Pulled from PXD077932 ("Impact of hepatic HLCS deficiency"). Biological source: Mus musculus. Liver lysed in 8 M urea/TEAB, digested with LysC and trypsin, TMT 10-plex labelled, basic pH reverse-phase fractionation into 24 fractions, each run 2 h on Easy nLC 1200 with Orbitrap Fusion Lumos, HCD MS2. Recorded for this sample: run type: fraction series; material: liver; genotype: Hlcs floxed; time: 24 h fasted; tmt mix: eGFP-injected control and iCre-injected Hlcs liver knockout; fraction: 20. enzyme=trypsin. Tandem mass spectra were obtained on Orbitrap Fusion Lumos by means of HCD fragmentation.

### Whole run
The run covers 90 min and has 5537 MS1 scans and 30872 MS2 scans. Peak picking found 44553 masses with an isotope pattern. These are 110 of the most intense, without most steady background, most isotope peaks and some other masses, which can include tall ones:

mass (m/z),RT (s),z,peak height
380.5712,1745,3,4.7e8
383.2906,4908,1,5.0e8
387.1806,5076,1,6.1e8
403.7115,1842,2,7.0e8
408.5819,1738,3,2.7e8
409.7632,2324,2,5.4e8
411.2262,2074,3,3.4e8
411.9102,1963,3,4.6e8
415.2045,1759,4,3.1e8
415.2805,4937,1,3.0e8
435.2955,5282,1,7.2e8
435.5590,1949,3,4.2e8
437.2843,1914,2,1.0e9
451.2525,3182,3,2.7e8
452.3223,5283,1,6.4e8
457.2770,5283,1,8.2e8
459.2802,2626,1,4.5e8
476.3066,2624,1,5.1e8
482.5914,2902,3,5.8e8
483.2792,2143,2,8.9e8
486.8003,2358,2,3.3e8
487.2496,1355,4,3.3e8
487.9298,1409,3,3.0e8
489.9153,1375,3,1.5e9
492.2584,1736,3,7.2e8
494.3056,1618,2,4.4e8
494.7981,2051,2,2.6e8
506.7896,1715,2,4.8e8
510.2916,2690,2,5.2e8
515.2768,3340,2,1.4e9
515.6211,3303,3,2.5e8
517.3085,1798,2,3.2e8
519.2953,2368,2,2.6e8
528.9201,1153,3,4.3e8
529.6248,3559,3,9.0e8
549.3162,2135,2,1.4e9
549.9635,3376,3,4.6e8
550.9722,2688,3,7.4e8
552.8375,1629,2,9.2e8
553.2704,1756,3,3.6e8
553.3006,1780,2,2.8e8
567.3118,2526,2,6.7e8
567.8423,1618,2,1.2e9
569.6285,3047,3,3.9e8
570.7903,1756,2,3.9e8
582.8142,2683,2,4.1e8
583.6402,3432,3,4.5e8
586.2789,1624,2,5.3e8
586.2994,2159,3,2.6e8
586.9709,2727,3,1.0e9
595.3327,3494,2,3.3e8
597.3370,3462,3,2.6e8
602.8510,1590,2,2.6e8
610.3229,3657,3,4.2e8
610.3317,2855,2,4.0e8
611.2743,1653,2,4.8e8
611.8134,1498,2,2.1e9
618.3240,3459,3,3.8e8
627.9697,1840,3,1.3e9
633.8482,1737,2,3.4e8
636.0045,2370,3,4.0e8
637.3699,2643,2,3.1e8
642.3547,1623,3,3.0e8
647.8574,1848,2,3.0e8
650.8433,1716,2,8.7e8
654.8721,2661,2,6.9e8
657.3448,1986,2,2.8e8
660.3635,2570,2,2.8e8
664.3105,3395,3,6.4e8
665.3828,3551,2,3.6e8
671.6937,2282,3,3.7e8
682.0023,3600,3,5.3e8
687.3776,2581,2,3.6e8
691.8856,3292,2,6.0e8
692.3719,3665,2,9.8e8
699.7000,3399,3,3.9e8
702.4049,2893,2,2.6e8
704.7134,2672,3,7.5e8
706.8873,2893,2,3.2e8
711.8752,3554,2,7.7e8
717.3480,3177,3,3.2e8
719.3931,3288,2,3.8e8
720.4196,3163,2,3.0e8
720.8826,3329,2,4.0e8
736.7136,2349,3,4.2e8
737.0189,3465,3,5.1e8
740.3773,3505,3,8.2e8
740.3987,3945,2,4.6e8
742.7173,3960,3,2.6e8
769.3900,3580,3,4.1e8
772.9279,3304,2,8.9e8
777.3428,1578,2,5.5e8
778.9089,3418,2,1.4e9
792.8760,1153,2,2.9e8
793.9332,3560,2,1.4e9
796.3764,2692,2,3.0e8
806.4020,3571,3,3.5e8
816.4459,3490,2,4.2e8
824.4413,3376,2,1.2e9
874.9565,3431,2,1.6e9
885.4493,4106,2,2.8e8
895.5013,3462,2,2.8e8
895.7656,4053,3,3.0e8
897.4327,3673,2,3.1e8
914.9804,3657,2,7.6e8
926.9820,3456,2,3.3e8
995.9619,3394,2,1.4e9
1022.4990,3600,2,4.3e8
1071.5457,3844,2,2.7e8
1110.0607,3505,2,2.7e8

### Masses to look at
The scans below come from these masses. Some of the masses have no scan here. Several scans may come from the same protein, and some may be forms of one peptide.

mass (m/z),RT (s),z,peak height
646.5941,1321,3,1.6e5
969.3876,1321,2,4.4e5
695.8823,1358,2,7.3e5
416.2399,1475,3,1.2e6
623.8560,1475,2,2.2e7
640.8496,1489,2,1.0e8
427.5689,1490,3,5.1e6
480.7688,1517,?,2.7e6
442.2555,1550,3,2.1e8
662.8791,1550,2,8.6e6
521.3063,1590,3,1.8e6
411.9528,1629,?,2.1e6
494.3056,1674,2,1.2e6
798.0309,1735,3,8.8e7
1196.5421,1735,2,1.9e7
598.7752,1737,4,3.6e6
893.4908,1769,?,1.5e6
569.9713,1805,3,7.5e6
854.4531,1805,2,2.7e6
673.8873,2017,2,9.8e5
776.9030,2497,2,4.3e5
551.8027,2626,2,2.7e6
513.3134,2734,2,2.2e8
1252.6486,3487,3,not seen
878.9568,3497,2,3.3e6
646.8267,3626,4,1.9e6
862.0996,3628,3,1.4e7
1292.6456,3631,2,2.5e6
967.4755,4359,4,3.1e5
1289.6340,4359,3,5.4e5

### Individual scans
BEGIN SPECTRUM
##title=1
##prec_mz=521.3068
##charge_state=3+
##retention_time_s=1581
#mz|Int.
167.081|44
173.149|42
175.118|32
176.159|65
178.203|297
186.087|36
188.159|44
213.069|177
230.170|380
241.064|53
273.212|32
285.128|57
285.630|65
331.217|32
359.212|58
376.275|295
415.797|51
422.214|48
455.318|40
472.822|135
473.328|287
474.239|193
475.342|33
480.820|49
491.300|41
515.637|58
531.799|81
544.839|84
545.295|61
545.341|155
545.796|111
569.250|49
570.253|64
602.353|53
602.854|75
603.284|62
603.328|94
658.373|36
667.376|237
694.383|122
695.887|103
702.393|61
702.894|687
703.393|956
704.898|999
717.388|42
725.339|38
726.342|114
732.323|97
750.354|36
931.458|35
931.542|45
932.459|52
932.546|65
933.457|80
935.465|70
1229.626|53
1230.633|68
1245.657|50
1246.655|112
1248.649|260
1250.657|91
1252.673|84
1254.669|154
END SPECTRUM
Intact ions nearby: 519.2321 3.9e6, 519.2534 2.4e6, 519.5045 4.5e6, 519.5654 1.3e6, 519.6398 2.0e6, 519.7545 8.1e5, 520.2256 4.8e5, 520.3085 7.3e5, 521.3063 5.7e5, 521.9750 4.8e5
Assignment: [TMT6plex]-EDEEK[TMT6plex]PK[TMT6plex] (confidence 0.98)
Protein: Heat shock protein HSP 90-beta (Hsp90ab1, P11499)
Interpreted peaks:
230.170 → whole tag
331.217 → a1+
359.212 → b1+
376.275 → y1+
415.797 → y3++
455.318 → y2-H2O+
473.328 → y2+
474.239 → b2+
544.839 → y5++
545.295 → b5++
602.353 → y6++
602.854 → y6++ M+1
603.284 → b3+
732.323 → b4+

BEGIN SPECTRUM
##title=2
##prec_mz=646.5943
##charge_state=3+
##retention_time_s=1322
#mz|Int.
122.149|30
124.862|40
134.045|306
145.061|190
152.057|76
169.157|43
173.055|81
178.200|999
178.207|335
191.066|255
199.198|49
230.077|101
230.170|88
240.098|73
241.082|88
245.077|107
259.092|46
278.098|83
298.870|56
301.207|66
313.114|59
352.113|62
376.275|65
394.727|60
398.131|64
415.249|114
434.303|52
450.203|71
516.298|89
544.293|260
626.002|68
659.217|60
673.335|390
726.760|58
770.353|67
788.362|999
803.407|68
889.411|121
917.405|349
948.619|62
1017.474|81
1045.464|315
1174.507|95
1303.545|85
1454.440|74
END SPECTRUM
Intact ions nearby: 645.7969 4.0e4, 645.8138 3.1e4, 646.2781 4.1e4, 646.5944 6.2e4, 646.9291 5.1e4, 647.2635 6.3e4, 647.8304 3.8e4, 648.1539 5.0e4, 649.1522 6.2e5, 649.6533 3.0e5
Assignment: [TMT6plex]-ANEEDEQEEGGDGASGD (confidence 0.99)
Protein: 28 kDa heat- and acid-stable phosphoprotein (Pdap1, Q3UHX2)
Interpreted peaks:
134.045 → y1+
145.061 → SG internal
173.055 → y2-H2O+
191.066 → y2+
230.077 → GGD internal
230.170 → whole tag
241.082 → EE-H2O internal
245.077 → ED internal
259.092 → EE internal
278.098 → y3+
301.207 → b1+
415.249 → b2+
516.298 → a3+
544.293 → b3+
673.335 → b4+
770.353 → b5-H2O+
788.362 → b5+
889.411 → a6+
917.405 → b6+
1017.474 → a7+
1045.464 → b7+
1174.507 → b8+
1303.545 → b9+

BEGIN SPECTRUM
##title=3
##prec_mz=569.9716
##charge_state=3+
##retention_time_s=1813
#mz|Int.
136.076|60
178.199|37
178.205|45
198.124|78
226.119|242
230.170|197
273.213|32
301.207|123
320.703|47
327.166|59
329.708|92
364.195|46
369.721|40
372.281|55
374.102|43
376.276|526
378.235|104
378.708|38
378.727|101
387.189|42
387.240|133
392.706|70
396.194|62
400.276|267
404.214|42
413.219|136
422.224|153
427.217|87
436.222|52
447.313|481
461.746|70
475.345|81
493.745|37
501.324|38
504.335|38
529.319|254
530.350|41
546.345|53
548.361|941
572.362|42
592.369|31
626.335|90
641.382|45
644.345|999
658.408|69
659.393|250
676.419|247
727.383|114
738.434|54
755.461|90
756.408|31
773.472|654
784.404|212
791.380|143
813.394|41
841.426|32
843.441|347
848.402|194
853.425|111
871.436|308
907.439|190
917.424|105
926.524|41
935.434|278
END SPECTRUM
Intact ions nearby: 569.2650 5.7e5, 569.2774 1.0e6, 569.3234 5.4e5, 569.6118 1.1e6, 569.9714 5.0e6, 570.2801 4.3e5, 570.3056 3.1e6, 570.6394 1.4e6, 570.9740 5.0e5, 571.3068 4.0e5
Assignment: [TMT6plex]-AVEDM[Oxidation]GSPQTAK[TMT6plex] (confidence 0.99)
Protein: Clustered mitochondria protein homolog (Cluh, Q5SW19)
Interpreted peaks:
198.124 → PQ-CO internal
226.119 → PQ internal
230.170 → whole tag
273.213 → a1+
301.207 → b1+
327.166 → PQT internal
329.708 → y4-H2O++
372.281 → a2+
376.276 → y1+
378.235 → y5-H2O++
378.727 → y5-NH3++
387.240 → y5++
400.276 → b2+
447.313 → y2+
501.324 → a3+
529.319 → b3+
530.350 → y3-H2O+
548.361 → y3+
626.335 → b4-H2O+
644.345 → b4+
658.408 → y4-H2O+
659.393 → y4-NH3+
676.419 → y4+
727.383 → b5-CH4SO+
755.461 → y5-H2O+
773.472 → y5+
784.404 → b6-CH4SO+
791.380 → b5+
848.402 → b6+
871.436 → b7-CH4SO+
907.439 → a7+
917.424 → b7-H2O+
935.434 → b7+

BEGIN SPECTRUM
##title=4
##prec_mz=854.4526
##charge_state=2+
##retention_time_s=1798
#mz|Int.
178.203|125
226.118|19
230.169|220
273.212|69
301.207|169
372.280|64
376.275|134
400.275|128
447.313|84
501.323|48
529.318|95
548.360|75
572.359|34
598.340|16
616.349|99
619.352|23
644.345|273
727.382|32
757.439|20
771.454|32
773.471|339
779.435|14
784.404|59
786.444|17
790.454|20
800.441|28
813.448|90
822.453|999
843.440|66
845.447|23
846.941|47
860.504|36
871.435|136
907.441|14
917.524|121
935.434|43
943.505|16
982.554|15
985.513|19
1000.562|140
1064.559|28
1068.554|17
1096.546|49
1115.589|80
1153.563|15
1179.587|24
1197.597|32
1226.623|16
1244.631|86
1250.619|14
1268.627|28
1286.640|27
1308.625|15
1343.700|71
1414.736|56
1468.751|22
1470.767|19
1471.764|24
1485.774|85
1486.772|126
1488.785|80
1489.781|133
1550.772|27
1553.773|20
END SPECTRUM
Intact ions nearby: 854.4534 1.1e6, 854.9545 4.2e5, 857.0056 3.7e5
Same neutral mass as scan 3, in a different charge state and at about the same time. The peaks in common include that scan's b2+, b3+, b4+, b7+, y1+, y2+, y3+ and y5+.
Assignment: [TMT6plex]-AVEDM[Oxidation]GSPQTAK[TMT6plex] (confidence 0.99)
Protein: Clustered mitochondria protein homolog (Cluh, Q5SW19)
Interpreted peaks:
230.169 → whole tag
273.212 → a1+
301.207 → b1+
372.280 → a2+
376.275 → y1+
400.275 → b2+
447.313 → y2+
501.323 → a3+
529.318 → b3+
548.360 → y3+
616.349 → a4+
644.345 → b4+
727.382 → b5-CH4SO+
773.471 → y5+
784.404 → b6-CH4SO+
822.453 → p-CH4SO++
845.447 → p-H2O++
860.504 → y6+
871.435 → b7-CH4SO+
907.441 → a7+
917.524 → y7+
935.434 → b7+
1000.562 → y8-CH4SO+
1064.559 → y8+
1096.546 → b9-CH4SO+
1115.589 → y9-CH4SO+
1179.587 → y9+
1197.597 → b10-CH4SO+
1244.631 → y10-CH4SO+
1268.627 → b11-CH4SO+
1308.625 → y10+
1343.700 → y11-CH4SO+

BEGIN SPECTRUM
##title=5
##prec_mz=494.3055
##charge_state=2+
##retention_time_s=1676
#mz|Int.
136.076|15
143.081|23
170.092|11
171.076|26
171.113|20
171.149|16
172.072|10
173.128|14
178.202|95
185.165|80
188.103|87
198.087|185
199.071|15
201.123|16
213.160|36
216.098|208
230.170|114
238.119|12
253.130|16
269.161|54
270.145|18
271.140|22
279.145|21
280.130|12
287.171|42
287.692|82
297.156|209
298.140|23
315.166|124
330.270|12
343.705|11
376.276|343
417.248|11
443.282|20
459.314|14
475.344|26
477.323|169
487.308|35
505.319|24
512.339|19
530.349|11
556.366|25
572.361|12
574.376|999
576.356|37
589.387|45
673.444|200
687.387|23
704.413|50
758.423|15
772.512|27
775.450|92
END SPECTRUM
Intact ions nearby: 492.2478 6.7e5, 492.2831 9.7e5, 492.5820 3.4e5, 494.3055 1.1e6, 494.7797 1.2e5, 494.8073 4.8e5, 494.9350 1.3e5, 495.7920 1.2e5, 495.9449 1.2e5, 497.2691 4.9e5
Assignment: NTVVPTK[TMT6plex] (confidence 0.99)
Protein: Endoplasmic reticulum chaperone BiP (Hspa5, P20029)
Interpreted peaks:
173.128 → TV-CO internal
188.103 → a2+
198.087 → b2-H2O+
199.071 → b2-NH3+
201.123 → TV internal
216.098 → b2+
230.170 → whole tag
287.171 → a3+
297.156 → b3-H2O+
298.140 → b3-NH3+
315.166 → b3+
376.276 → y1+
459.314 → y2-H2O+
477.323 → y2+
556.366 → y3-H2O+
574.376 → y3+
673.444 → y4+
772.512 → y5+

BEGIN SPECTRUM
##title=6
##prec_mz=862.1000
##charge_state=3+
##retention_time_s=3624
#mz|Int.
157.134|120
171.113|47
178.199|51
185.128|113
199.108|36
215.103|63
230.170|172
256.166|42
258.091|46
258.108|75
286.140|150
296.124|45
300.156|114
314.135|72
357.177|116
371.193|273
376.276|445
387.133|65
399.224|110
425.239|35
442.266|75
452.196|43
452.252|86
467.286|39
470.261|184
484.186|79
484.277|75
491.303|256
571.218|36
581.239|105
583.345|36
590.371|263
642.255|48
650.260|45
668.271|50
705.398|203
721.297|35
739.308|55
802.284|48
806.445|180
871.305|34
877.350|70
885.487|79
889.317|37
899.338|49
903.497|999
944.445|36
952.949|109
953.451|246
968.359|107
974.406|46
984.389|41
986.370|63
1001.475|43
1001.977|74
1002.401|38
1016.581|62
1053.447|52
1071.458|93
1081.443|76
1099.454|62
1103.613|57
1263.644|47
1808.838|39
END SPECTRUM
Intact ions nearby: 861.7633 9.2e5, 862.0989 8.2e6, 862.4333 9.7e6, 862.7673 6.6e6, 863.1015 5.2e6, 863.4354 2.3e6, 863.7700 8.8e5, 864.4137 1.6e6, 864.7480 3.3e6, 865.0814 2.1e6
Assignment: AIVDALPPPC[Carbamidomethyl]ESAC[Carbamidomethyl]SLPTDVDK[TMT6plex] (confidence 0.98)
Protein: Inorganic pyrophosphatase (Ppa1, Q9D819)
Interpreted peaks:
157.134 → a2+
171.113 → PT-CO internal
185.128 → b2+
199.108 → PT internal
215.103 → VD internal
230.170 → whole tag
258.091 → PC[Carbamidomethyl] internal
286.140 → VDA internal
296.124 → PTD-H2O internal
300.156 → DAL internal
314.135 → PTD internal
376.276 → y1+
387.133 → PC[Carbamidomethyl]E internal
399.224 → b4+
442.266 → a5+
452.196 → PPPC[Carbamidomethyl] internal
452.252 → y6++
470.261 → b5+
484.186 → PPC[Carbamidomethyl]E internal
491.303 → y2+
571.218 → PPC[Carbamidomethyl]ES internal
581.239 → PPPC[Carbamidomethyl]E internal
583.345 → b6+
590.371 → y3+
642.255 → PPC[Carbamidomethyl]ESA internal
668.271 → PPPC[Carbamidomethyl]ES internal
705.398 → y4+
806.445 → y5+
885.487 → y6-H2O+
903.497 → y6+
952.949 → y15++
953.451 → y15++ M+1
1001.475 → y16++
1001.977 → y16++ M+1
1016.581 → y7+
1103.613 → y8+
1263.644 → y9+

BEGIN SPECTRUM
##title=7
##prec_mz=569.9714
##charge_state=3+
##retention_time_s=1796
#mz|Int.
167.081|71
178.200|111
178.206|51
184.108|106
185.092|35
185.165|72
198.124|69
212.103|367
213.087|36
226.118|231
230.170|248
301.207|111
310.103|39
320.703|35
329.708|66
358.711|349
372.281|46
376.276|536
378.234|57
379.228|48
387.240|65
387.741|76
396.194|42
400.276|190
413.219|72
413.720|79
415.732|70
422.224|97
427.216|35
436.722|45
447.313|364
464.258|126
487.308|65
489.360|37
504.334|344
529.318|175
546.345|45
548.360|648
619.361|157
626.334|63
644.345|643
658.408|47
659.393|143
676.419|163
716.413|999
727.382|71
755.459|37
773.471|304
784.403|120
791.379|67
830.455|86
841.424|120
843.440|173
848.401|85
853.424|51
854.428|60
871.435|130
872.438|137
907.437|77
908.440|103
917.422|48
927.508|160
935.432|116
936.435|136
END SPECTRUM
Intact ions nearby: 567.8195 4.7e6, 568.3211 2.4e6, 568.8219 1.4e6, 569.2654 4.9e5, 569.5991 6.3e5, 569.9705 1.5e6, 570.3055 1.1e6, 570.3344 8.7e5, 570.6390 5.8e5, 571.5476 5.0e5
Same precursor as scan 3 and at about the same time. The peaks in common include scan 3's b6+, b7+, y1+, y2+, y3+, y4+, y5+ and y5++.
Assignment: [TMT6plex]-AVEDM[Oxidation]GSPQTAK[TMT6plex] (confidence 0.99)
Protein: Clustered mitochondria protein homolog (Cluh, Q5SW19)
Interpreted peaks:
167.081 → SP-H2O internal
185.092 → SP internal
198.124 → PQ-CO internal
226.118 → PQ internal
230.170 → whole tag
301.207 → b1+
329.708 → y4-H2O++
372.281 → a2+
376.276 → y1+
378.234 → y5-H2O++
387.240 → y5++
400.276 → b2+
447.313 → y2+
529.318 → b3+
548.360 → y3+
626.334 → b4-H2O+
644.345 → b4+
658.408 → y4-H2O+
659.393 → y4-NH3+
676.419 → y4+
727.382 → b5-CH4SO+
755.459 → y5-H2O+
773.471 → y5+
784.403 → b6-CH4SO+
791.379 → b5+
848.401 → b6+
871.435 → b7-CH4SO+
872.438 → b7-CH4SO+ M+1
907.437 → a7+
917.422 → b7-H2O+
935.432 → b7+
936.435 → b7+ M+1

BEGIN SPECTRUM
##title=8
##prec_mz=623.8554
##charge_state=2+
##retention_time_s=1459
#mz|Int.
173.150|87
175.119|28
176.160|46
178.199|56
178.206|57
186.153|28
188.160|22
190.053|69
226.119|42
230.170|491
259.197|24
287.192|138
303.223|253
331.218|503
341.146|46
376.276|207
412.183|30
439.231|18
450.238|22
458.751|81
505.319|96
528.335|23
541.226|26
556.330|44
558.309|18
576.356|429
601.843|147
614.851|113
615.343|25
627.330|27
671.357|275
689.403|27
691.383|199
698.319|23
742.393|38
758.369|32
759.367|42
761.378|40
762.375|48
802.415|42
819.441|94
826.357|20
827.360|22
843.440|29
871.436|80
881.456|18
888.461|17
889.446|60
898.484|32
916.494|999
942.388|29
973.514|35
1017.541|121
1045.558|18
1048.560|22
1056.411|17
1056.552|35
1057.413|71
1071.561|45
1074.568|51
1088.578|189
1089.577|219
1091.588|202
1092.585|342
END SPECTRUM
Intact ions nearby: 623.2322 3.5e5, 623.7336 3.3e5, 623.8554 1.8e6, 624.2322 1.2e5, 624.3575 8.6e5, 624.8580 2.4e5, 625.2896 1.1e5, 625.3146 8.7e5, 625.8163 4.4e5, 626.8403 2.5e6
Assignment: [TMT6plex]-TPQDAEK[TMT6plex] (confidence 0.99)
Protein: Perilipin-3 (Plin3, Q9DBG5)
Interpreted peaks:
226.119 → PQ internal
230.170 → whole tag
303.223 → a1+
331.218 → b1+
341.146 → PQD internal
376.276 → y1+
412.183 → PQDA internal
450.238 → y6-NH3++
458.751 → y6++
505.319 → y2+
528.335 → a3+
541.226 → PQDAE internal
556.330 → b3+
576.356 → y3+
614.851 → p-H2O++
615.343 → p-NH3++
671.357 → b4+
691.383 → y4+
742.393 → b5+
802.415 → y5-NH3+
819.441 → y5+
843.440 → a6+
871.436 → b6+
898.484 → y6-H2O+
916.494 → y6+

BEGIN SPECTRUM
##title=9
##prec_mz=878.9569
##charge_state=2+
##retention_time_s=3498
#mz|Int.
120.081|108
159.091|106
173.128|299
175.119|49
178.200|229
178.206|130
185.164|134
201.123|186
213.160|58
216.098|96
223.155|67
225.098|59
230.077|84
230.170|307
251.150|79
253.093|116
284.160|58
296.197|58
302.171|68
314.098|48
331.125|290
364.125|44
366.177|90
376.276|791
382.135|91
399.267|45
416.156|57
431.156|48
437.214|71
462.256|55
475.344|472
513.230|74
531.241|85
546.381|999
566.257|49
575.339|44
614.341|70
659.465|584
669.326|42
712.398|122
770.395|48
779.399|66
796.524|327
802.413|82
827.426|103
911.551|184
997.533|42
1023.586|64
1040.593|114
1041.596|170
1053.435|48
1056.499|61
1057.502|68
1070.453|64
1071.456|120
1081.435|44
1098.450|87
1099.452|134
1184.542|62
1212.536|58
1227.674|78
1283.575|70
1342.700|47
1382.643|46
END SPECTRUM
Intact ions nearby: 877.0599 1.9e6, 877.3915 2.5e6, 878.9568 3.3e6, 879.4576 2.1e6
Assignment: SLTNDWEDHLAVK[TMT6plex] (confidence 0.99)
Protein: Heat shock protein HSP 90-beta (Hsp90ab1, P11499)
Interpreted peaks:
159.091 → imm W
173.128 → a2+
201.123 → b2+
216.098 → TN internal
223.155 → HL-CO internal
225.098 → DH-CO internal
230.077 → ND internal
230.170 → whole tag
251.150 → HL internal
253.093 → DH internal
284.160 → b3-H2O+
302.171 → b3+
331.125 → TND internal
364.125 → EDH-H2O internal
366.177 → DHL internal
376.276 → y1+
382.135 → EDH internal
416.156 → NDW internal
431.156 → DWE internal
437.214 → DHLA internal
475.344 → y2+
513.230 → b5-H2O+
531.241 → b5+
546.381 → y3+
659.465 → y4+
796.524 → y5+
911.551 → y6+
1040.593 → y7+
1070.453 → a9+
1098.450 → b9+

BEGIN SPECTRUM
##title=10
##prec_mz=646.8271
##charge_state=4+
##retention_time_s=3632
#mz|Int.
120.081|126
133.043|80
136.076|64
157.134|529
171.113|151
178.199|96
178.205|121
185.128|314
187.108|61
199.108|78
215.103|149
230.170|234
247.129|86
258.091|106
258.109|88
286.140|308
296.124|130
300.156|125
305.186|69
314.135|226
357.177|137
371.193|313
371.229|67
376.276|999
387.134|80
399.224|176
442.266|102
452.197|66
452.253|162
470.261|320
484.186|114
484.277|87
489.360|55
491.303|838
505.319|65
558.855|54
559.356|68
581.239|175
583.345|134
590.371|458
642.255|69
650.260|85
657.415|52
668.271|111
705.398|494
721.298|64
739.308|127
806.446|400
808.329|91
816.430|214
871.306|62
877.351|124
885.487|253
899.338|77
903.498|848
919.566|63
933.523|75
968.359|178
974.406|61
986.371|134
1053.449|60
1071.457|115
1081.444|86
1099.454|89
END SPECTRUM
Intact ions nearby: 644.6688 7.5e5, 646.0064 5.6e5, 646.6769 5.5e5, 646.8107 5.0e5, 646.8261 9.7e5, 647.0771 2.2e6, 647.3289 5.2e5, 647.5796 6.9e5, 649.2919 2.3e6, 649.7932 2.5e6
Same neutral mass as scan 6, at another charge and at about the same time. Shared peaks include that scan's b6+, y1+, y2+, y3+, y4+, y5+, y6+ and y6++.
Assignment: AIVDALPPPC[Carbamidomethyl]ESAC[Carbamidomethyl]SLPTDVDK[TMT6plex] (confidence 0.90)
Protein: Inorganic pyrophosphatase (Ppa1, Q9D819)
Interpreted peaks:
133.043 → imm C(cam)
157.134 → a2+
171.113 → PT-CO internal
185.128 → b2+
187.108 → VD-CO internal
199.108 → PT internal
215.103 → VD internal
230.170 → whole tag
258.091 → PC[Carbamidomethyl] internal
286.140 → VDA internal
296.124 → PTD-H2O internal
300.156 → DAL internal
314.135 → PTD internal
371.229 → a4+
376.276 → y1+
387.134 → PC[Carbamidomethyl]E internal
399.224 → b4+
442.266 → a5+
452.197 → PPPC[Carbamidomethyl] internal
452.253 → y6++
470.261 → b5+
484.186 → PPC[Carbamidomethyl]E internal
491.303 → y2+
581.239 → PPPC[Carbamidomethyl]E internal
583.345 → b6+
590.371 → y3+
642.255 → PPC[Carbamidomethyl]ESA internal
668.271 → PPPC[Carbamidomethyl]ES internal
705.398 → y4+
806.446 → y5+
885.487 → y6-H2O+
903.498 → y6+

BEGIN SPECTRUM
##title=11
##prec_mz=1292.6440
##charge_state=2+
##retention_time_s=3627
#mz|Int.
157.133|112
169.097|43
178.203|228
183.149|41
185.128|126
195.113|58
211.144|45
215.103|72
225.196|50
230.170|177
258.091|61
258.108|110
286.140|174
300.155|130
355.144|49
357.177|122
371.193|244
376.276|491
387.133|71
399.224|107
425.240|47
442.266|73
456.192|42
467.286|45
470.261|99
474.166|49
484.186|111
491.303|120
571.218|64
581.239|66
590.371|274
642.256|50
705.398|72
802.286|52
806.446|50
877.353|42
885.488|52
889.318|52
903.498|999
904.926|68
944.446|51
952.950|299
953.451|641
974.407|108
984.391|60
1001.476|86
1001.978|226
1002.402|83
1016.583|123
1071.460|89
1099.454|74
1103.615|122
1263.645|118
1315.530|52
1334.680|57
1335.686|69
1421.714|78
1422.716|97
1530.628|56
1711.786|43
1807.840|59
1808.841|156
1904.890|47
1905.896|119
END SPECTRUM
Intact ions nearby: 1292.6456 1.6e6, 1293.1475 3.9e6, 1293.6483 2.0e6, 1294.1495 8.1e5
The same neutral mass as scan 6, in a different charge state and at about the same time. The peaks in common include that scan's y4+, y5+, y6+, y7+, y8+, y9+, y15++ and y16++.
Assignment: AIVDALPPPC[Carbamidomethyl]ESAC[Carbamidomethyl]SLPTDVDK[TMT6plex] (confidence 0.98)
Protein: Inorganic pyrophosphatase (Ppa1, Q9D819)
Interpreted peaks:
157.133 → a2+
183.149 → LP-CO internal
185.128 → b2+
195.113 → PP internal
211.144 → LP internal
215.103 → VD internal
230.170 → whole tag
258.091 → PC[Carbamidomethyl] internal
286.140 → VDA internal
300.155 → DAL internal
355.144 → PPC[Carbamidomethyl] internal
376.276 → y1+
387.133 → PC[Carbamidomethyl]E internal
399.224 → b4+
442.266 → a5+
470.261 → b5+
474.166 → PC[Carbamidomethyl]ES internal
484.186 → PPC[Carbamidomethyl]E internal
491.303 → y2+
571.218 → PPC[Carbamidomethyl]ES internal
581.239 → PPPC[Carbamidomethyl]E internal
590.371 → y3+
642.256 → PPC[Carbamidomethyl]ESA internal
705.398 → y4+
806.446 → y5+
885.488 → y6-H2O+
903.498 → y6+
952.950 → y15++
953.451 → y15++ M+1
1001.476 → y16++
1016.583 → y7+
1103.615 → y8+
1263.645 → y9+
1334.680 → y10+
1335.686 → y10+ M+1
1421.714 → y11+
1422.716 → y11+ M+1
1807.840 → y14+
1904.890 → y15+

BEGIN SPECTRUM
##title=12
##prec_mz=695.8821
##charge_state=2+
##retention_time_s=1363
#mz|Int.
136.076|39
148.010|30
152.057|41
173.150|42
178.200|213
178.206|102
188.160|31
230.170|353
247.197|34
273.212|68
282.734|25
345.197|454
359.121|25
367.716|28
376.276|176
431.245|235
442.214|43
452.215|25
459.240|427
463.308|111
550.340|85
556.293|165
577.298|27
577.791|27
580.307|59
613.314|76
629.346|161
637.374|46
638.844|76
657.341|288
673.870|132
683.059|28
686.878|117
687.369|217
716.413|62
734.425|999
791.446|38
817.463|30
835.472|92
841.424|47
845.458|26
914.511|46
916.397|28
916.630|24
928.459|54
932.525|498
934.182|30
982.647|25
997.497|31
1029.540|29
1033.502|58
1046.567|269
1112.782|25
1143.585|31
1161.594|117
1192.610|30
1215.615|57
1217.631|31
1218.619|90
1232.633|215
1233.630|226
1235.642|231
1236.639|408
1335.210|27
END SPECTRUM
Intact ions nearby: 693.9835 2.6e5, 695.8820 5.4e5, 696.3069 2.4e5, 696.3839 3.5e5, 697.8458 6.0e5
Assignment: [TMT6plex]-DNPTPSSSK[TMT6plex] (confidence 0.99)
Protein: DDB1- and CUL4-associated factor 5 (Dcaf5, Q80T85)
Interpreted peaks:
230.170 → whole tag
345.197 → b1+
367.716 → y5++
376.276 → y1+
431.245 → a2+
442.214 → b2-NH3+
459.240 → b2+
463.308 → y2+
550.340 → y3+
556.293 → b3+
629.346 → a4+
637.374 → y4+
657.341 → b4+
686.878 → p-H2O++
687.369 → p-NH3++
716.413 → y5-H2O+
734.425 → y5+
817.463 → y6-H2O+
835.472 → y6+
841.424 → b6+
914.511 → y7-H2O+
928.459 → b7+
932.525 → y7+
1029.540 → y8-NH3+
1046.567 → y8+

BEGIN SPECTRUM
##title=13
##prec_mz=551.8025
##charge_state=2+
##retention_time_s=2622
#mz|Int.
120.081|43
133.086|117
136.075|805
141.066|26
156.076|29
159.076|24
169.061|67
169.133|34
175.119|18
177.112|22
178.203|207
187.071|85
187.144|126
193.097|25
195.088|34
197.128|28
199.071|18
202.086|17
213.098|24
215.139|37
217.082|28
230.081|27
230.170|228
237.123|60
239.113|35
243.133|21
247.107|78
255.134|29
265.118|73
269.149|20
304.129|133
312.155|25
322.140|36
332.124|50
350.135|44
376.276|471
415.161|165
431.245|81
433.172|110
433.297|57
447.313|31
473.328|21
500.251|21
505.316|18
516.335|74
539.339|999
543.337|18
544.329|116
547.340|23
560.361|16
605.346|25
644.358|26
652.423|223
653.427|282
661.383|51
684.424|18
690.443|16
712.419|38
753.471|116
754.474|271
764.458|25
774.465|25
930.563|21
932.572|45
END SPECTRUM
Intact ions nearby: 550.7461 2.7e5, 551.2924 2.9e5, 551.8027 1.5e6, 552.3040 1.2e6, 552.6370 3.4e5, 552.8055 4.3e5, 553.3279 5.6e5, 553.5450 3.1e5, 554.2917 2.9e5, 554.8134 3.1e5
Assignment: EGYTIYK[TMT6plex] (confidence 0.98)
Protein: Clustered mitochondria protein homolog (Cluh, Q5SW19)
Interpreted peaks:
136.075 → imm Y
159.076 → a2+
169.061 → b2-H2O+
187.071 → b2+
187.144 → TI-CO internal
197.128 → TI-H2O internal
215.139 → TI internal
230.170 → whole tag
237.123 → YT-CO internal
247.107 → YT-H2O internal
265.118 → YT internal
322.140 → a3+
332.124 → b3-H2O+
350.135 → b3+
376.276 → y1+
433.172 → b4-H2O+
539.339 → y2+
652.423 → y3+
753.471 → y4+

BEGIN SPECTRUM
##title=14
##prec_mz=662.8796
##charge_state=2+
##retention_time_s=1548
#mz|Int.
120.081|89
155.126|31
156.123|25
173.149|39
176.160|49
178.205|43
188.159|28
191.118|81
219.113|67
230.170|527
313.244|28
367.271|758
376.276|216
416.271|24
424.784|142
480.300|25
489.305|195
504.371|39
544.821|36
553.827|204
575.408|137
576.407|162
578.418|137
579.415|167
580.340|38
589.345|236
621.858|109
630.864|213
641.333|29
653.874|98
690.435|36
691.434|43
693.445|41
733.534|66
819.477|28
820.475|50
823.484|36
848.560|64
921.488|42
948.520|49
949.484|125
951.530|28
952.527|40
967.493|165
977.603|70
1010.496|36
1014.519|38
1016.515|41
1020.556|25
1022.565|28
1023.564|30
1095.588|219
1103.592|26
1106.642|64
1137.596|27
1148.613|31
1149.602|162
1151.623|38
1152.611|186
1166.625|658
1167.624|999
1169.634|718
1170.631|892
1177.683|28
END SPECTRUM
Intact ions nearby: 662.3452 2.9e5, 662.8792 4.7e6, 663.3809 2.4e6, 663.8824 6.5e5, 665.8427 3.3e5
Assignment: FAEEDK[TMT6plex]K[TMT6plex] (confidence 0.99)
Protein: Endoplasmic reticulum chaperone BiP (Hspa5, P20029)
Interpreted peaks:
120.081 → imm F
191.118 → a2+
219.113 → b2+
230.170 → whole tag
376.276 → y1+
480.300 → y4-H2O++
489.305 → y4++
544.821 → y5-H2O++
553.827 → y5++
580.340 → y6-H2O++
589.345 → y6++
653.874 → p-H2O++
733.534 → y2+
848.560 → y3+
921.488 → a6+
949.484 → b6+
977.603 → y4+
1106.642 → y5+
1177.683 → y6+

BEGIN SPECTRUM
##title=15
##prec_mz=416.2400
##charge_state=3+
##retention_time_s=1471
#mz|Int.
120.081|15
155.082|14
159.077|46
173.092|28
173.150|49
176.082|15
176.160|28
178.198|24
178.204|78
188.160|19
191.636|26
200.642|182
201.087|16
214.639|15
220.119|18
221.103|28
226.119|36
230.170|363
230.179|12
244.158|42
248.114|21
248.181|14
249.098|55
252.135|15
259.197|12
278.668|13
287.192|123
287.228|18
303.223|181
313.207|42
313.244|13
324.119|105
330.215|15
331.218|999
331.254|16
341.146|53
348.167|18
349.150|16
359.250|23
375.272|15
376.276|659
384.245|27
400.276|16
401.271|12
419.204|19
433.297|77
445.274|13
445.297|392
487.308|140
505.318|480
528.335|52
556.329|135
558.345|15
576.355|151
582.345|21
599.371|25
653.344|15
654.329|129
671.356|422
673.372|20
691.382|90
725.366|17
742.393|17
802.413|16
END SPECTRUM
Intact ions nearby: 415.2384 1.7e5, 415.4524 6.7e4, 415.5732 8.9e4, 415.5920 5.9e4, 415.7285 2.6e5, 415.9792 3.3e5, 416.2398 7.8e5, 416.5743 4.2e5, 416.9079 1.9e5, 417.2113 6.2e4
Same neutral mass as scan 8, at another charge and at about the same time. Recurring here: that scan's b1+, b3+, b4+, b5+, y1+, y2+, y3+ and y4+.
Assignment: [TMT6plex]-TPQDAEK[TMT6plex] (confidence 0.99)
Protein: Perilipin-3 (Plin3, Q9DBG5)
Interpreted peaks:
173.092 → AE-CO internal
201.087 → AE internal
226.119 → PQ internal
230.170 → whole tag
244.158 → y2-H2O++
303.223 → a1+
331.218 → b1+
341.146 → PQD internal
359.250 → y1-NH3+
376.276 → y1+
400.276 → a2+
487.308 → y2-H2O+
505.318 → y2+
528.335 → a3+
556.329 → b3+
558.345 → y3-H2O+
576.355 → y3+
653.344 → b4-H2O+
654.329 → b4-NH3+
671.356 → b4+
673.372 → y4-H2O+
691.382 → y4+
725.366 → b5-NH3+
742.393 → b5+
802.413 → y5-NH3+

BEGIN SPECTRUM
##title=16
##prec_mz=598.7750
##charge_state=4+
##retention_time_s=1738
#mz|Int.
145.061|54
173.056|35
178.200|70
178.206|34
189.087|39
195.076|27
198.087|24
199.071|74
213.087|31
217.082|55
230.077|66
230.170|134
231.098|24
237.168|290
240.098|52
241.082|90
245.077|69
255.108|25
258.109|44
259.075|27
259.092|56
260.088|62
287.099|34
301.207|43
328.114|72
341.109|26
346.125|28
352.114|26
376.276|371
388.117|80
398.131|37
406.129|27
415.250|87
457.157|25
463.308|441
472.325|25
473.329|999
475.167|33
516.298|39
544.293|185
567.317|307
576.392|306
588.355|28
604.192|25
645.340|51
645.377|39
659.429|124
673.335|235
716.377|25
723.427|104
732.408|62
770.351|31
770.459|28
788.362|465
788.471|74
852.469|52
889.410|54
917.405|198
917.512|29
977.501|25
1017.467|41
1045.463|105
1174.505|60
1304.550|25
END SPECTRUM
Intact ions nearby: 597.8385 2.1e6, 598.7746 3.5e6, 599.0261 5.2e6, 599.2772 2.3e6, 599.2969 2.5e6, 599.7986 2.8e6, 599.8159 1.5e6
Compared with scan 2, the neutral mass is about 454.31 Da heavier. Shared peaks include that scan's b1+, b2+, b3+, b4+, b5+, b6+, b7+ and b8+. Moved by the same mass: scan 2's y1+ to 588.355 (y3+ here), y2+ to 645.377 (y4+ here), y3+ to 732.408 (y5+ here).
Assignment: [TMT6plex]-ANEEDEQEEGGDGASGDPK[TMT6plex] (confidence 0.99)
Protein: 28 kDa heat- and acid-stable phosphoprotein (Pdap1, Q3UHX2)
Interpreted peaks:
145.061 → SG internal
173.056 → GD internal
213.087 → DP internal
217.082 → ED-CO internal
230.077 → GGD internal
230.170 → whole tag
231.098 → EE-CO internal
237.168 → y2++
240.098 → EQ-H2O internal
241.082 → EE-H2O internal
245.077 → ED internal
258.109 → EQ internal
259.092 → EE internal
260.088 → SGD internal
287.099 → GGDG internal
301.207 → b1+
376.276 → y1+
415.250 → b2+
473.329 → y2+
516.298 → a3+
544.293 → b3+
588.355 → y3+
645.340 → a4+
645.377 → y4+
673.335 → b4+
732.408 → y5+
770.351 → b5-H2O+
788.362 → b5+
889.410 → a6+
917.405 → b6+
1017.467 → a7+
1045.463 → b7+
1174.505 → b8+

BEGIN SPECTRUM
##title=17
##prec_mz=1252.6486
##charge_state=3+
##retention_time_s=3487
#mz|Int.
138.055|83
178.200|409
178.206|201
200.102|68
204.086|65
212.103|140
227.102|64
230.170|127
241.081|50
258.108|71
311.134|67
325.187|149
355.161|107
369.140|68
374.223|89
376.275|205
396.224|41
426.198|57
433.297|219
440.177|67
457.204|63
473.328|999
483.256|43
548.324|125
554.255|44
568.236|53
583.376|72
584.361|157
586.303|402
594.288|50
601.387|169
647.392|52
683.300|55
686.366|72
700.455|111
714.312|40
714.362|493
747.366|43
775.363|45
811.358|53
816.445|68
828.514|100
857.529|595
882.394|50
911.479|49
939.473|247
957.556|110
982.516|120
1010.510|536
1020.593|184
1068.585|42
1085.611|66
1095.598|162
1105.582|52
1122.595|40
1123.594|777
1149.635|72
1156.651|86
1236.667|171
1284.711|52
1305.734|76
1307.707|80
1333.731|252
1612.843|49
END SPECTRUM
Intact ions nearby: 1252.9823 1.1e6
Assignment: [TMT6plex]-GSPDQPQALPLPEQAQEQAQEQAQEQVQPK[TMT6plex] (confidence 0.99)
Protein: Apolipoprotein A-IV (Apoa4, P06728)
Interpreted peaks:
200.102 → QA internal
227.102 → PE internal
230.170 → whole tag
258.108 → EQ internal
325.187 → VQP internal
355.161 → PEQ internal
374.223 → b2+
376.275 → y1+
426.198 → PEQA internal
457.204 → EQAQ internal
473.328 → y2+
554.255 → PEQAQ internal
583.376 → y3-H2O+
584.361 → y3-NH3+
586.303 → b4+
601.387 → y3+
683.300 → PEQAQE internal
686.366 → a5+
700.455 → y4+
714.362 → b5+
828.514 → y5+
911.479 → a7+
939.473 → b7+
957.556 → y6+
982.516 → a8+
1010.510 → b8+
1068.585 → y7-NH3+
1085.611 → y7+
1095.598 → a9+
1105.582 → b9-H2O+
1123.594 → b9+
1156.651 → y8+
1284.711 → y9+
1305.734 → a11+
1333.731 → b11+
1612.843 → y12+

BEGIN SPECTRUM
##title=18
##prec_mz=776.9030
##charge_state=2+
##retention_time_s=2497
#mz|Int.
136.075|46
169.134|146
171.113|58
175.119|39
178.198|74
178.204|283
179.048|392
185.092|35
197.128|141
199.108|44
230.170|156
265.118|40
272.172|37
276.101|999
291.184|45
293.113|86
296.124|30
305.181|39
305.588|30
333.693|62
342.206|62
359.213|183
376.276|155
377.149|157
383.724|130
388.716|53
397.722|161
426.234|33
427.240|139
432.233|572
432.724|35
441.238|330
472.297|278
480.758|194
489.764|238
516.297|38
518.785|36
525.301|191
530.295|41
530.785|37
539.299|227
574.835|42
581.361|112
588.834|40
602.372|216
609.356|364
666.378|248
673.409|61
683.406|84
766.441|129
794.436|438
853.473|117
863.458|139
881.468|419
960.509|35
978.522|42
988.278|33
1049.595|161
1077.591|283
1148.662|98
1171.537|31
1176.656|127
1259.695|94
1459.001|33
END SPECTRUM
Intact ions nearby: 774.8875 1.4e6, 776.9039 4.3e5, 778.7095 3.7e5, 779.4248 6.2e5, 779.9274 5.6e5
Assignment: [TMT6plex]-ELHGQSPVVTPC[Carbamidomethyl] (confidence 0.99)
Protein: Cleavage and polyadenylation specificity factor subunit 6 (Cpsf6, Q6NVF9)
Interpreted peaks:
169.134 → PV-CO internal
171.113 → TP-CO internal
179.048 → y1+
185.092 → SP internal
197.128 → PV internal
199.108 → TP internal
230.170 → whole tag
276.101 → y2+
359.213 → b1+
377.149 → y3+
432.233 → b6-H2O++
432.724 → b6-NH3++
441.238 → b6++
472.297 → b2+
480.758 → b7-H2O++
489.764 → b7++
530.295 → b8-H2O++
530.785 → b8-NH3++
539.299 → b8++
581.361 → a3+
588.834 → b9++
609.356 → b3+
666.378 → b4+
766.441 → a5+
794.436 → b5+
853.473 → a6+
863.458 → b6-H2O+
881.468 → b6+
960.509 → b7-H2O+
978.522 → b7+
1049.595 → a8+
1077.591 → b8+
1148.662 → a9+
1176.656 → b9+
1259.695 → b10-H2O+

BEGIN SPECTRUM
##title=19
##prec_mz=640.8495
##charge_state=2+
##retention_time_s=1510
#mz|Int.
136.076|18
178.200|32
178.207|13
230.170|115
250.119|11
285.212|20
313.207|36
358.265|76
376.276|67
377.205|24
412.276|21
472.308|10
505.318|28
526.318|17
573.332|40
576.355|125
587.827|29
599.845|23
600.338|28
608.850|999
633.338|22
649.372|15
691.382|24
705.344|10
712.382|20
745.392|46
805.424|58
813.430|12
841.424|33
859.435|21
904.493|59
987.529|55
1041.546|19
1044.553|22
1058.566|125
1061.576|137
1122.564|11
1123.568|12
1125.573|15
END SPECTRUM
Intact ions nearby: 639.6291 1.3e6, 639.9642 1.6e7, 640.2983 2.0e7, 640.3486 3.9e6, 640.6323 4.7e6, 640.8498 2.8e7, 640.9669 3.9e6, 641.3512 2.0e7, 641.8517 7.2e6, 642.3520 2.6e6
Assignment: [TMT6plex]-M[Oxidation]VNDAEK[TMT6plex] (confidence 0.99)
Protein: Endoplasmic reticulum chaperone BiP (Hspa5, P20029)
Interpreted peaks:
230.170 → whole tag
358.265 → y1-H2O+
376.276 → y1+
377.205 → b1+
412.276 → b2-CH4SO+
505.318 → y2+
526.318 → b3-CH4SO+
576.355 → y3+
608.850 → p-CH4SO++
691.382 → y4+
705.344 → b4+
712.382 → b5-CH4SO+
805.424 → y5+
841.424 → b6-CH4SO+
904.493 → y6+

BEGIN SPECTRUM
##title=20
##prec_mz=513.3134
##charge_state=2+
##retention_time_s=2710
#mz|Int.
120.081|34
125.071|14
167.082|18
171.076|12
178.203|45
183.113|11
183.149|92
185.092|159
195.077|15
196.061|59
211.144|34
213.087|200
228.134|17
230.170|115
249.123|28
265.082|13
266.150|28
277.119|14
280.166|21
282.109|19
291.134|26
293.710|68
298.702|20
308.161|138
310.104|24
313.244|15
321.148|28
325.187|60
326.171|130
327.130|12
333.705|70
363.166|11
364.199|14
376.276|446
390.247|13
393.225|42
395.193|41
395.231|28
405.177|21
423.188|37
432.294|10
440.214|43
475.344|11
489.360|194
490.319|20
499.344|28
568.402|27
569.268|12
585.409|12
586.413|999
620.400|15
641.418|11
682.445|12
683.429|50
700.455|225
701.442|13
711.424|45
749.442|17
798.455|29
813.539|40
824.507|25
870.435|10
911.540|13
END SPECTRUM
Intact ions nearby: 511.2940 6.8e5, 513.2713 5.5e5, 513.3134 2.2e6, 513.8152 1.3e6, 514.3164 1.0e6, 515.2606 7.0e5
Assignment: DPLNPIK[TMT6plex] (confidence 0.99)
Protein: Inorganic pyrophosphatase (Ppa1, Q9D819)
Interpreted peaks:
183.149 → PL-CO internal
185.092 → a2+
195.077 → b2-H2O+
211.144 → PL internal
213.087 → b2+
228.134 → LN internal
230.170 → whole tag
308.161 → b3-H2O+
325.187 → PLN internal
326.171 → b3+
376.276 → y1+
423.188 → b4-NH3+
440.214 → b4+
489.360 → y2+
568.402 → y3-H2O+
586.413 → y3+
682.445 → y4-H2O+
683.429 → y4-NH3+
700.455 → y4+
813.539 → y5+

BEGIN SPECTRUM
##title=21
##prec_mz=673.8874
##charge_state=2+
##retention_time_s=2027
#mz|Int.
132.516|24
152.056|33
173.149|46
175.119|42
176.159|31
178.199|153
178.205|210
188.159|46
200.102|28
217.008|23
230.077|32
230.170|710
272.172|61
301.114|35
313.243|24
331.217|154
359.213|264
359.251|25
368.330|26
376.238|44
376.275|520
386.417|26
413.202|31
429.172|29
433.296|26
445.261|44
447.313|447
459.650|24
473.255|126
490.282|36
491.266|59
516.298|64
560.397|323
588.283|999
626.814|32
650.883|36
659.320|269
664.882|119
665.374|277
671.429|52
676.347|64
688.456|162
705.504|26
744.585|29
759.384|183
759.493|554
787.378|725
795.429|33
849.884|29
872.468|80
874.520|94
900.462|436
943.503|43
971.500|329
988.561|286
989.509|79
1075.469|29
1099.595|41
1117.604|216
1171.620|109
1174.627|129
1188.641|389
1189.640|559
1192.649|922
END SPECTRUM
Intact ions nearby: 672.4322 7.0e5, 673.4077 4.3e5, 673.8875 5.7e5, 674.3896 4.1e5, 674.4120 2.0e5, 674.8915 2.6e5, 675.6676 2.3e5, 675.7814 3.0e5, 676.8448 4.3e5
Assignment: [TMT6plex]-ENDAQLAK[TMT6plex] (confidence 0.99)
Protein: T-cell-specific guanine nucleotide triphosphate-binding protein 1 (Tgtp1, Q62293)
Interpreted peaks:
200.102 → AQ internal
230.077 → ND internal
230.170 → whole tag
301.114 → NDA internal
331.217 → a1+
359.213 → b1+
359.251 → y1-NH3+
376.275 → y1+
429.172 → NDAQ internal
445.261 → a2+
447.313 → y2+
473.255 → b2+
560.397 → y3+
588.283 → b3+
659.320 → b4+
664.882 → p-H2O++
665.374 → p-NH3++
671.429 → y4-NH3+
688.456 → y4+
759.384 → a5+
759.493 → y5+
787.378 → b5+
872.468 → a6+
874.520 → y6+
900.462 → b6+
943.503 → a7+
971.500 → b7+
988.561 → y7+

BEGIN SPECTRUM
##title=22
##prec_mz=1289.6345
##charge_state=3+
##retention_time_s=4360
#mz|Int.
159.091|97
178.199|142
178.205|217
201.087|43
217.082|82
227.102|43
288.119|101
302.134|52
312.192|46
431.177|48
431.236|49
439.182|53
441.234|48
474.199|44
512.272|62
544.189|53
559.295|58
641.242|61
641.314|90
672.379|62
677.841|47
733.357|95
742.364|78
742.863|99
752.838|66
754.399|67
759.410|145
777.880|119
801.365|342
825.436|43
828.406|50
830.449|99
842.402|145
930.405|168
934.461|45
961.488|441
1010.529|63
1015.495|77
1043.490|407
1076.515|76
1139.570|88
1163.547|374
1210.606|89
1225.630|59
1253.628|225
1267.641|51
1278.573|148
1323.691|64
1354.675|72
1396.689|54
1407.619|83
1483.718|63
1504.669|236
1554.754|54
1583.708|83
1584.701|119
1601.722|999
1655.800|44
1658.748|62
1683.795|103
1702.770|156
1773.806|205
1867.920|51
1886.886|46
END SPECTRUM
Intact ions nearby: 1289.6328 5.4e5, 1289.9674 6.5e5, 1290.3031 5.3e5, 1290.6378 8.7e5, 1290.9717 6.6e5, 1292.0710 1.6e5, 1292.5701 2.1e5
Assignment: SEAWADNRLPLTEAELALIATPPEDSDMASLQQQR (confidence 0.99)
Protein: Perilipin-3 (Plin3, Q9DBG5)
Interpreted peaks:
159.091 → imm W
201.087 → EA internal
217.082 → b2+
227.102 → PE internal
288.119 → b3+
302.134 → TEA internal
312.192 → PLT internal
431.177 → TEAE internal
431.236 → y3+
439.182 → PPED internal
441.234 → PLTE internal
474.199 → b4+
512.272 → PLTEA internal
544.189 → PEDSD internal
559.295 → y4+
641.242 → PPEDSD internal
641.314 → PLTEAE internal
672.379 → y5+
677.841 → b12++
733.357 → b13-H2O++
742.364 → b13++
742.863 → b13++ M+1
752.838 → y13++
759.410 → y6+
777.880 → b14++
801.365 → y14++
830.449 → y7+
842.402 → b15++
930.405 → b8+
934.461 → b17++
961.488 → y8+
1015.495 → a9+
1043.490 → b9+
1076.515 → y9+
1163.547 → y10+
1225.630 → a11+
1253.628 → b11+
1278.573 → y11+
1354.675 → b12+
1407.619 → y12+
1483.718 → b13+
1504.669 → y13+
1554.754 → b14+
1583.708 → y14-H2O+
1584.701 → y14-NH3+
1601.722 → y14+
1655.800 → a15+
1683.795 → b15+
1702.770 → y15+
1773.806 → y16+
1867.920 → b17+
1886.886 → y17+

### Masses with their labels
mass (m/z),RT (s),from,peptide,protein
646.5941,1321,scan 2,[TMT6plex]-ANEEDEQEEGGDGASGD,Pdap1
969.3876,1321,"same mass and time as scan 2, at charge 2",[TMT6plex]-ANEEDEQEEGGDGASGD,Pdap1
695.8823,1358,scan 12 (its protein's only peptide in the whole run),[TMT6plex]-DNPTPSSSK[TMT6plex],Dcaf5 (rests on one peptide)
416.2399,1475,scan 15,[TMT6plex]-TPQDAEK[TMT6plex],Plin3
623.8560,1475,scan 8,[TMT6plex]-TPQDAEK[TMT6plex],Plin3
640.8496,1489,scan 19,[TMT6plex]-M[Oxidation]VNDAEK[TMT6plex],Hspa5
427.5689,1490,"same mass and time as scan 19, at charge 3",[TMT6plex]-M[Oxidation]VNDAEK[TMT6plex],Hspa5
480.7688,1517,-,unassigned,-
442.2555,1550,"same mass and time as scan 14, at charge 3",FAEEDK[TMT6plex]K[TMT6plex],Hspa5
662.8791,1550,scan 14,FAEEDK[TMT6plex]K[TMT6plex],Hspa5
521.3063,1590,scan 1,[TMT6plex]-EDEEK[TMT6plex]PK[TMT6plex],Hsp90ab1
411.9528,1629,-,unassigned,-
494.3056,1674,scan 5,NTVVPTK[TMT6plex],Hspa5
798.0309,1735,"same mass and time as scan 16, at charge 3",[TMT6plex]-ANEEDEQEEGGDGASGDPK[TMT6plex],Pdap1
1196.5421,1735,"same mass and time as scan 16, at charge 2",[TMT6plex]-ANEEDEQEEGGDGASGDPK[TMT6plex],Pdap1
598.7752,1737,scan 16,[TMT6plex]-ANEEDEQEEGGDGASGDPK[TMT6plex],Pdap1
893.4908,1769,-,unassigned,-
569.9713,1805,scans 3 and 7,[TMT6plex]-AVEDM[Oxidation]GSPQTAK[TMT6plex],Cluh
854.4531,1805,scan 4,[TMT6plex]-AVEDM[Oxidation]GSPQTAK[TMT6plex],Cluh
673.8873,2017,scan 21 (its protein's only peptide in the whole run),[TMT6plex]-ENDAQLAK[TMT6plex],Tgtp1 (rests on one peptide)
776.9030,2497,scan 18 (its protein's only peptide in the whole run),[TMT6plex]-ELHGQSPVVTPC[Carbamidomethyl],Cpsf6 (rests on one peptide)
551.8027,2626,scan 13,EGYTIYK[TMT6plex],Cluh
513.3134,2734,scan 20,DPLNPIK[TMT6plex],Ppa1
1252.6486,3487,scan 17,[TMT6plex]-GSPDQPQALPLPEQAQEQAQEQAQEQVQPK[TMT6plex],Apoa4
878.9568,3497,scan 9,SLTNDWEDHLAVK[TMT6plex],Hsp90ab1
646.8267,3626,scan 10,AIVDALPPPC[Carbamidomethyl]ESAC[Carbamidomethyl]SLPTDVDK[TMT6plex],Ppa1
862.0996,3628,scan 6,AIVDALPPPC[Carbamidomethyl]ESAC[Carbamidomethyl]SLPTDVDK[TMT6plex],Ppa1
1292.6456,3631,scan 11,AIVDALPPPC[Carbamidomethyl]ESAC[Carbamidomethyl]SLPTDVDK[TMT6plex],Ppa1
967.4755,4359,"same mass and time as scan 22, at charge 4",SEAWADNRLPLTEAELALIATPPEDSDMASLQQQR,Plin3
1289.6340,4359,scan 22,SEAWADNRLPLTEAELALIATPPEDSDMASLQQQR,Plin3

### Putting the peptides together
- Scans 1 and 9: 2 peptides of Heat shock protein HSP 90-beta (Hsp90ab1, P11499). These scans cover residues 243-249 and 307-319 of its 724 residues.
- Scans 2 and 16: 2 peptides of 28 kDa heat- and acid-stable phosphoprotein (Pdap1, Q3UHX2). These scans cover residues 34-52 of its 181 residues.
- Scans 3, 4, 7 and 13: 2 peptides of Clustered mitochondria protein homolog (Cluh, Q5SW19). These scans cover residues 1173-1179 and 1294-1305 of its 1315 residues.
- Scans 5, 14 and 19: 3 peptides of Endoplasmic reticulum chaperone BiP (Hspa5, P20029). These scans cover residues 441-447 and 542-555 of its 655 residues.
- Scans 6, 10, 11 and 20: 2 peptides of Inorganic pyrophosphatase (Ppa1, Q9D819). These scans cover residues 64-70 and 261-282 of its 289 residues.
- Scans 8, 15 and 22: 2 peptides of Perilipin-3 (Plin3, Q9DBG5). These scans cover residues 200-234 and 312-318 of its 437 residues.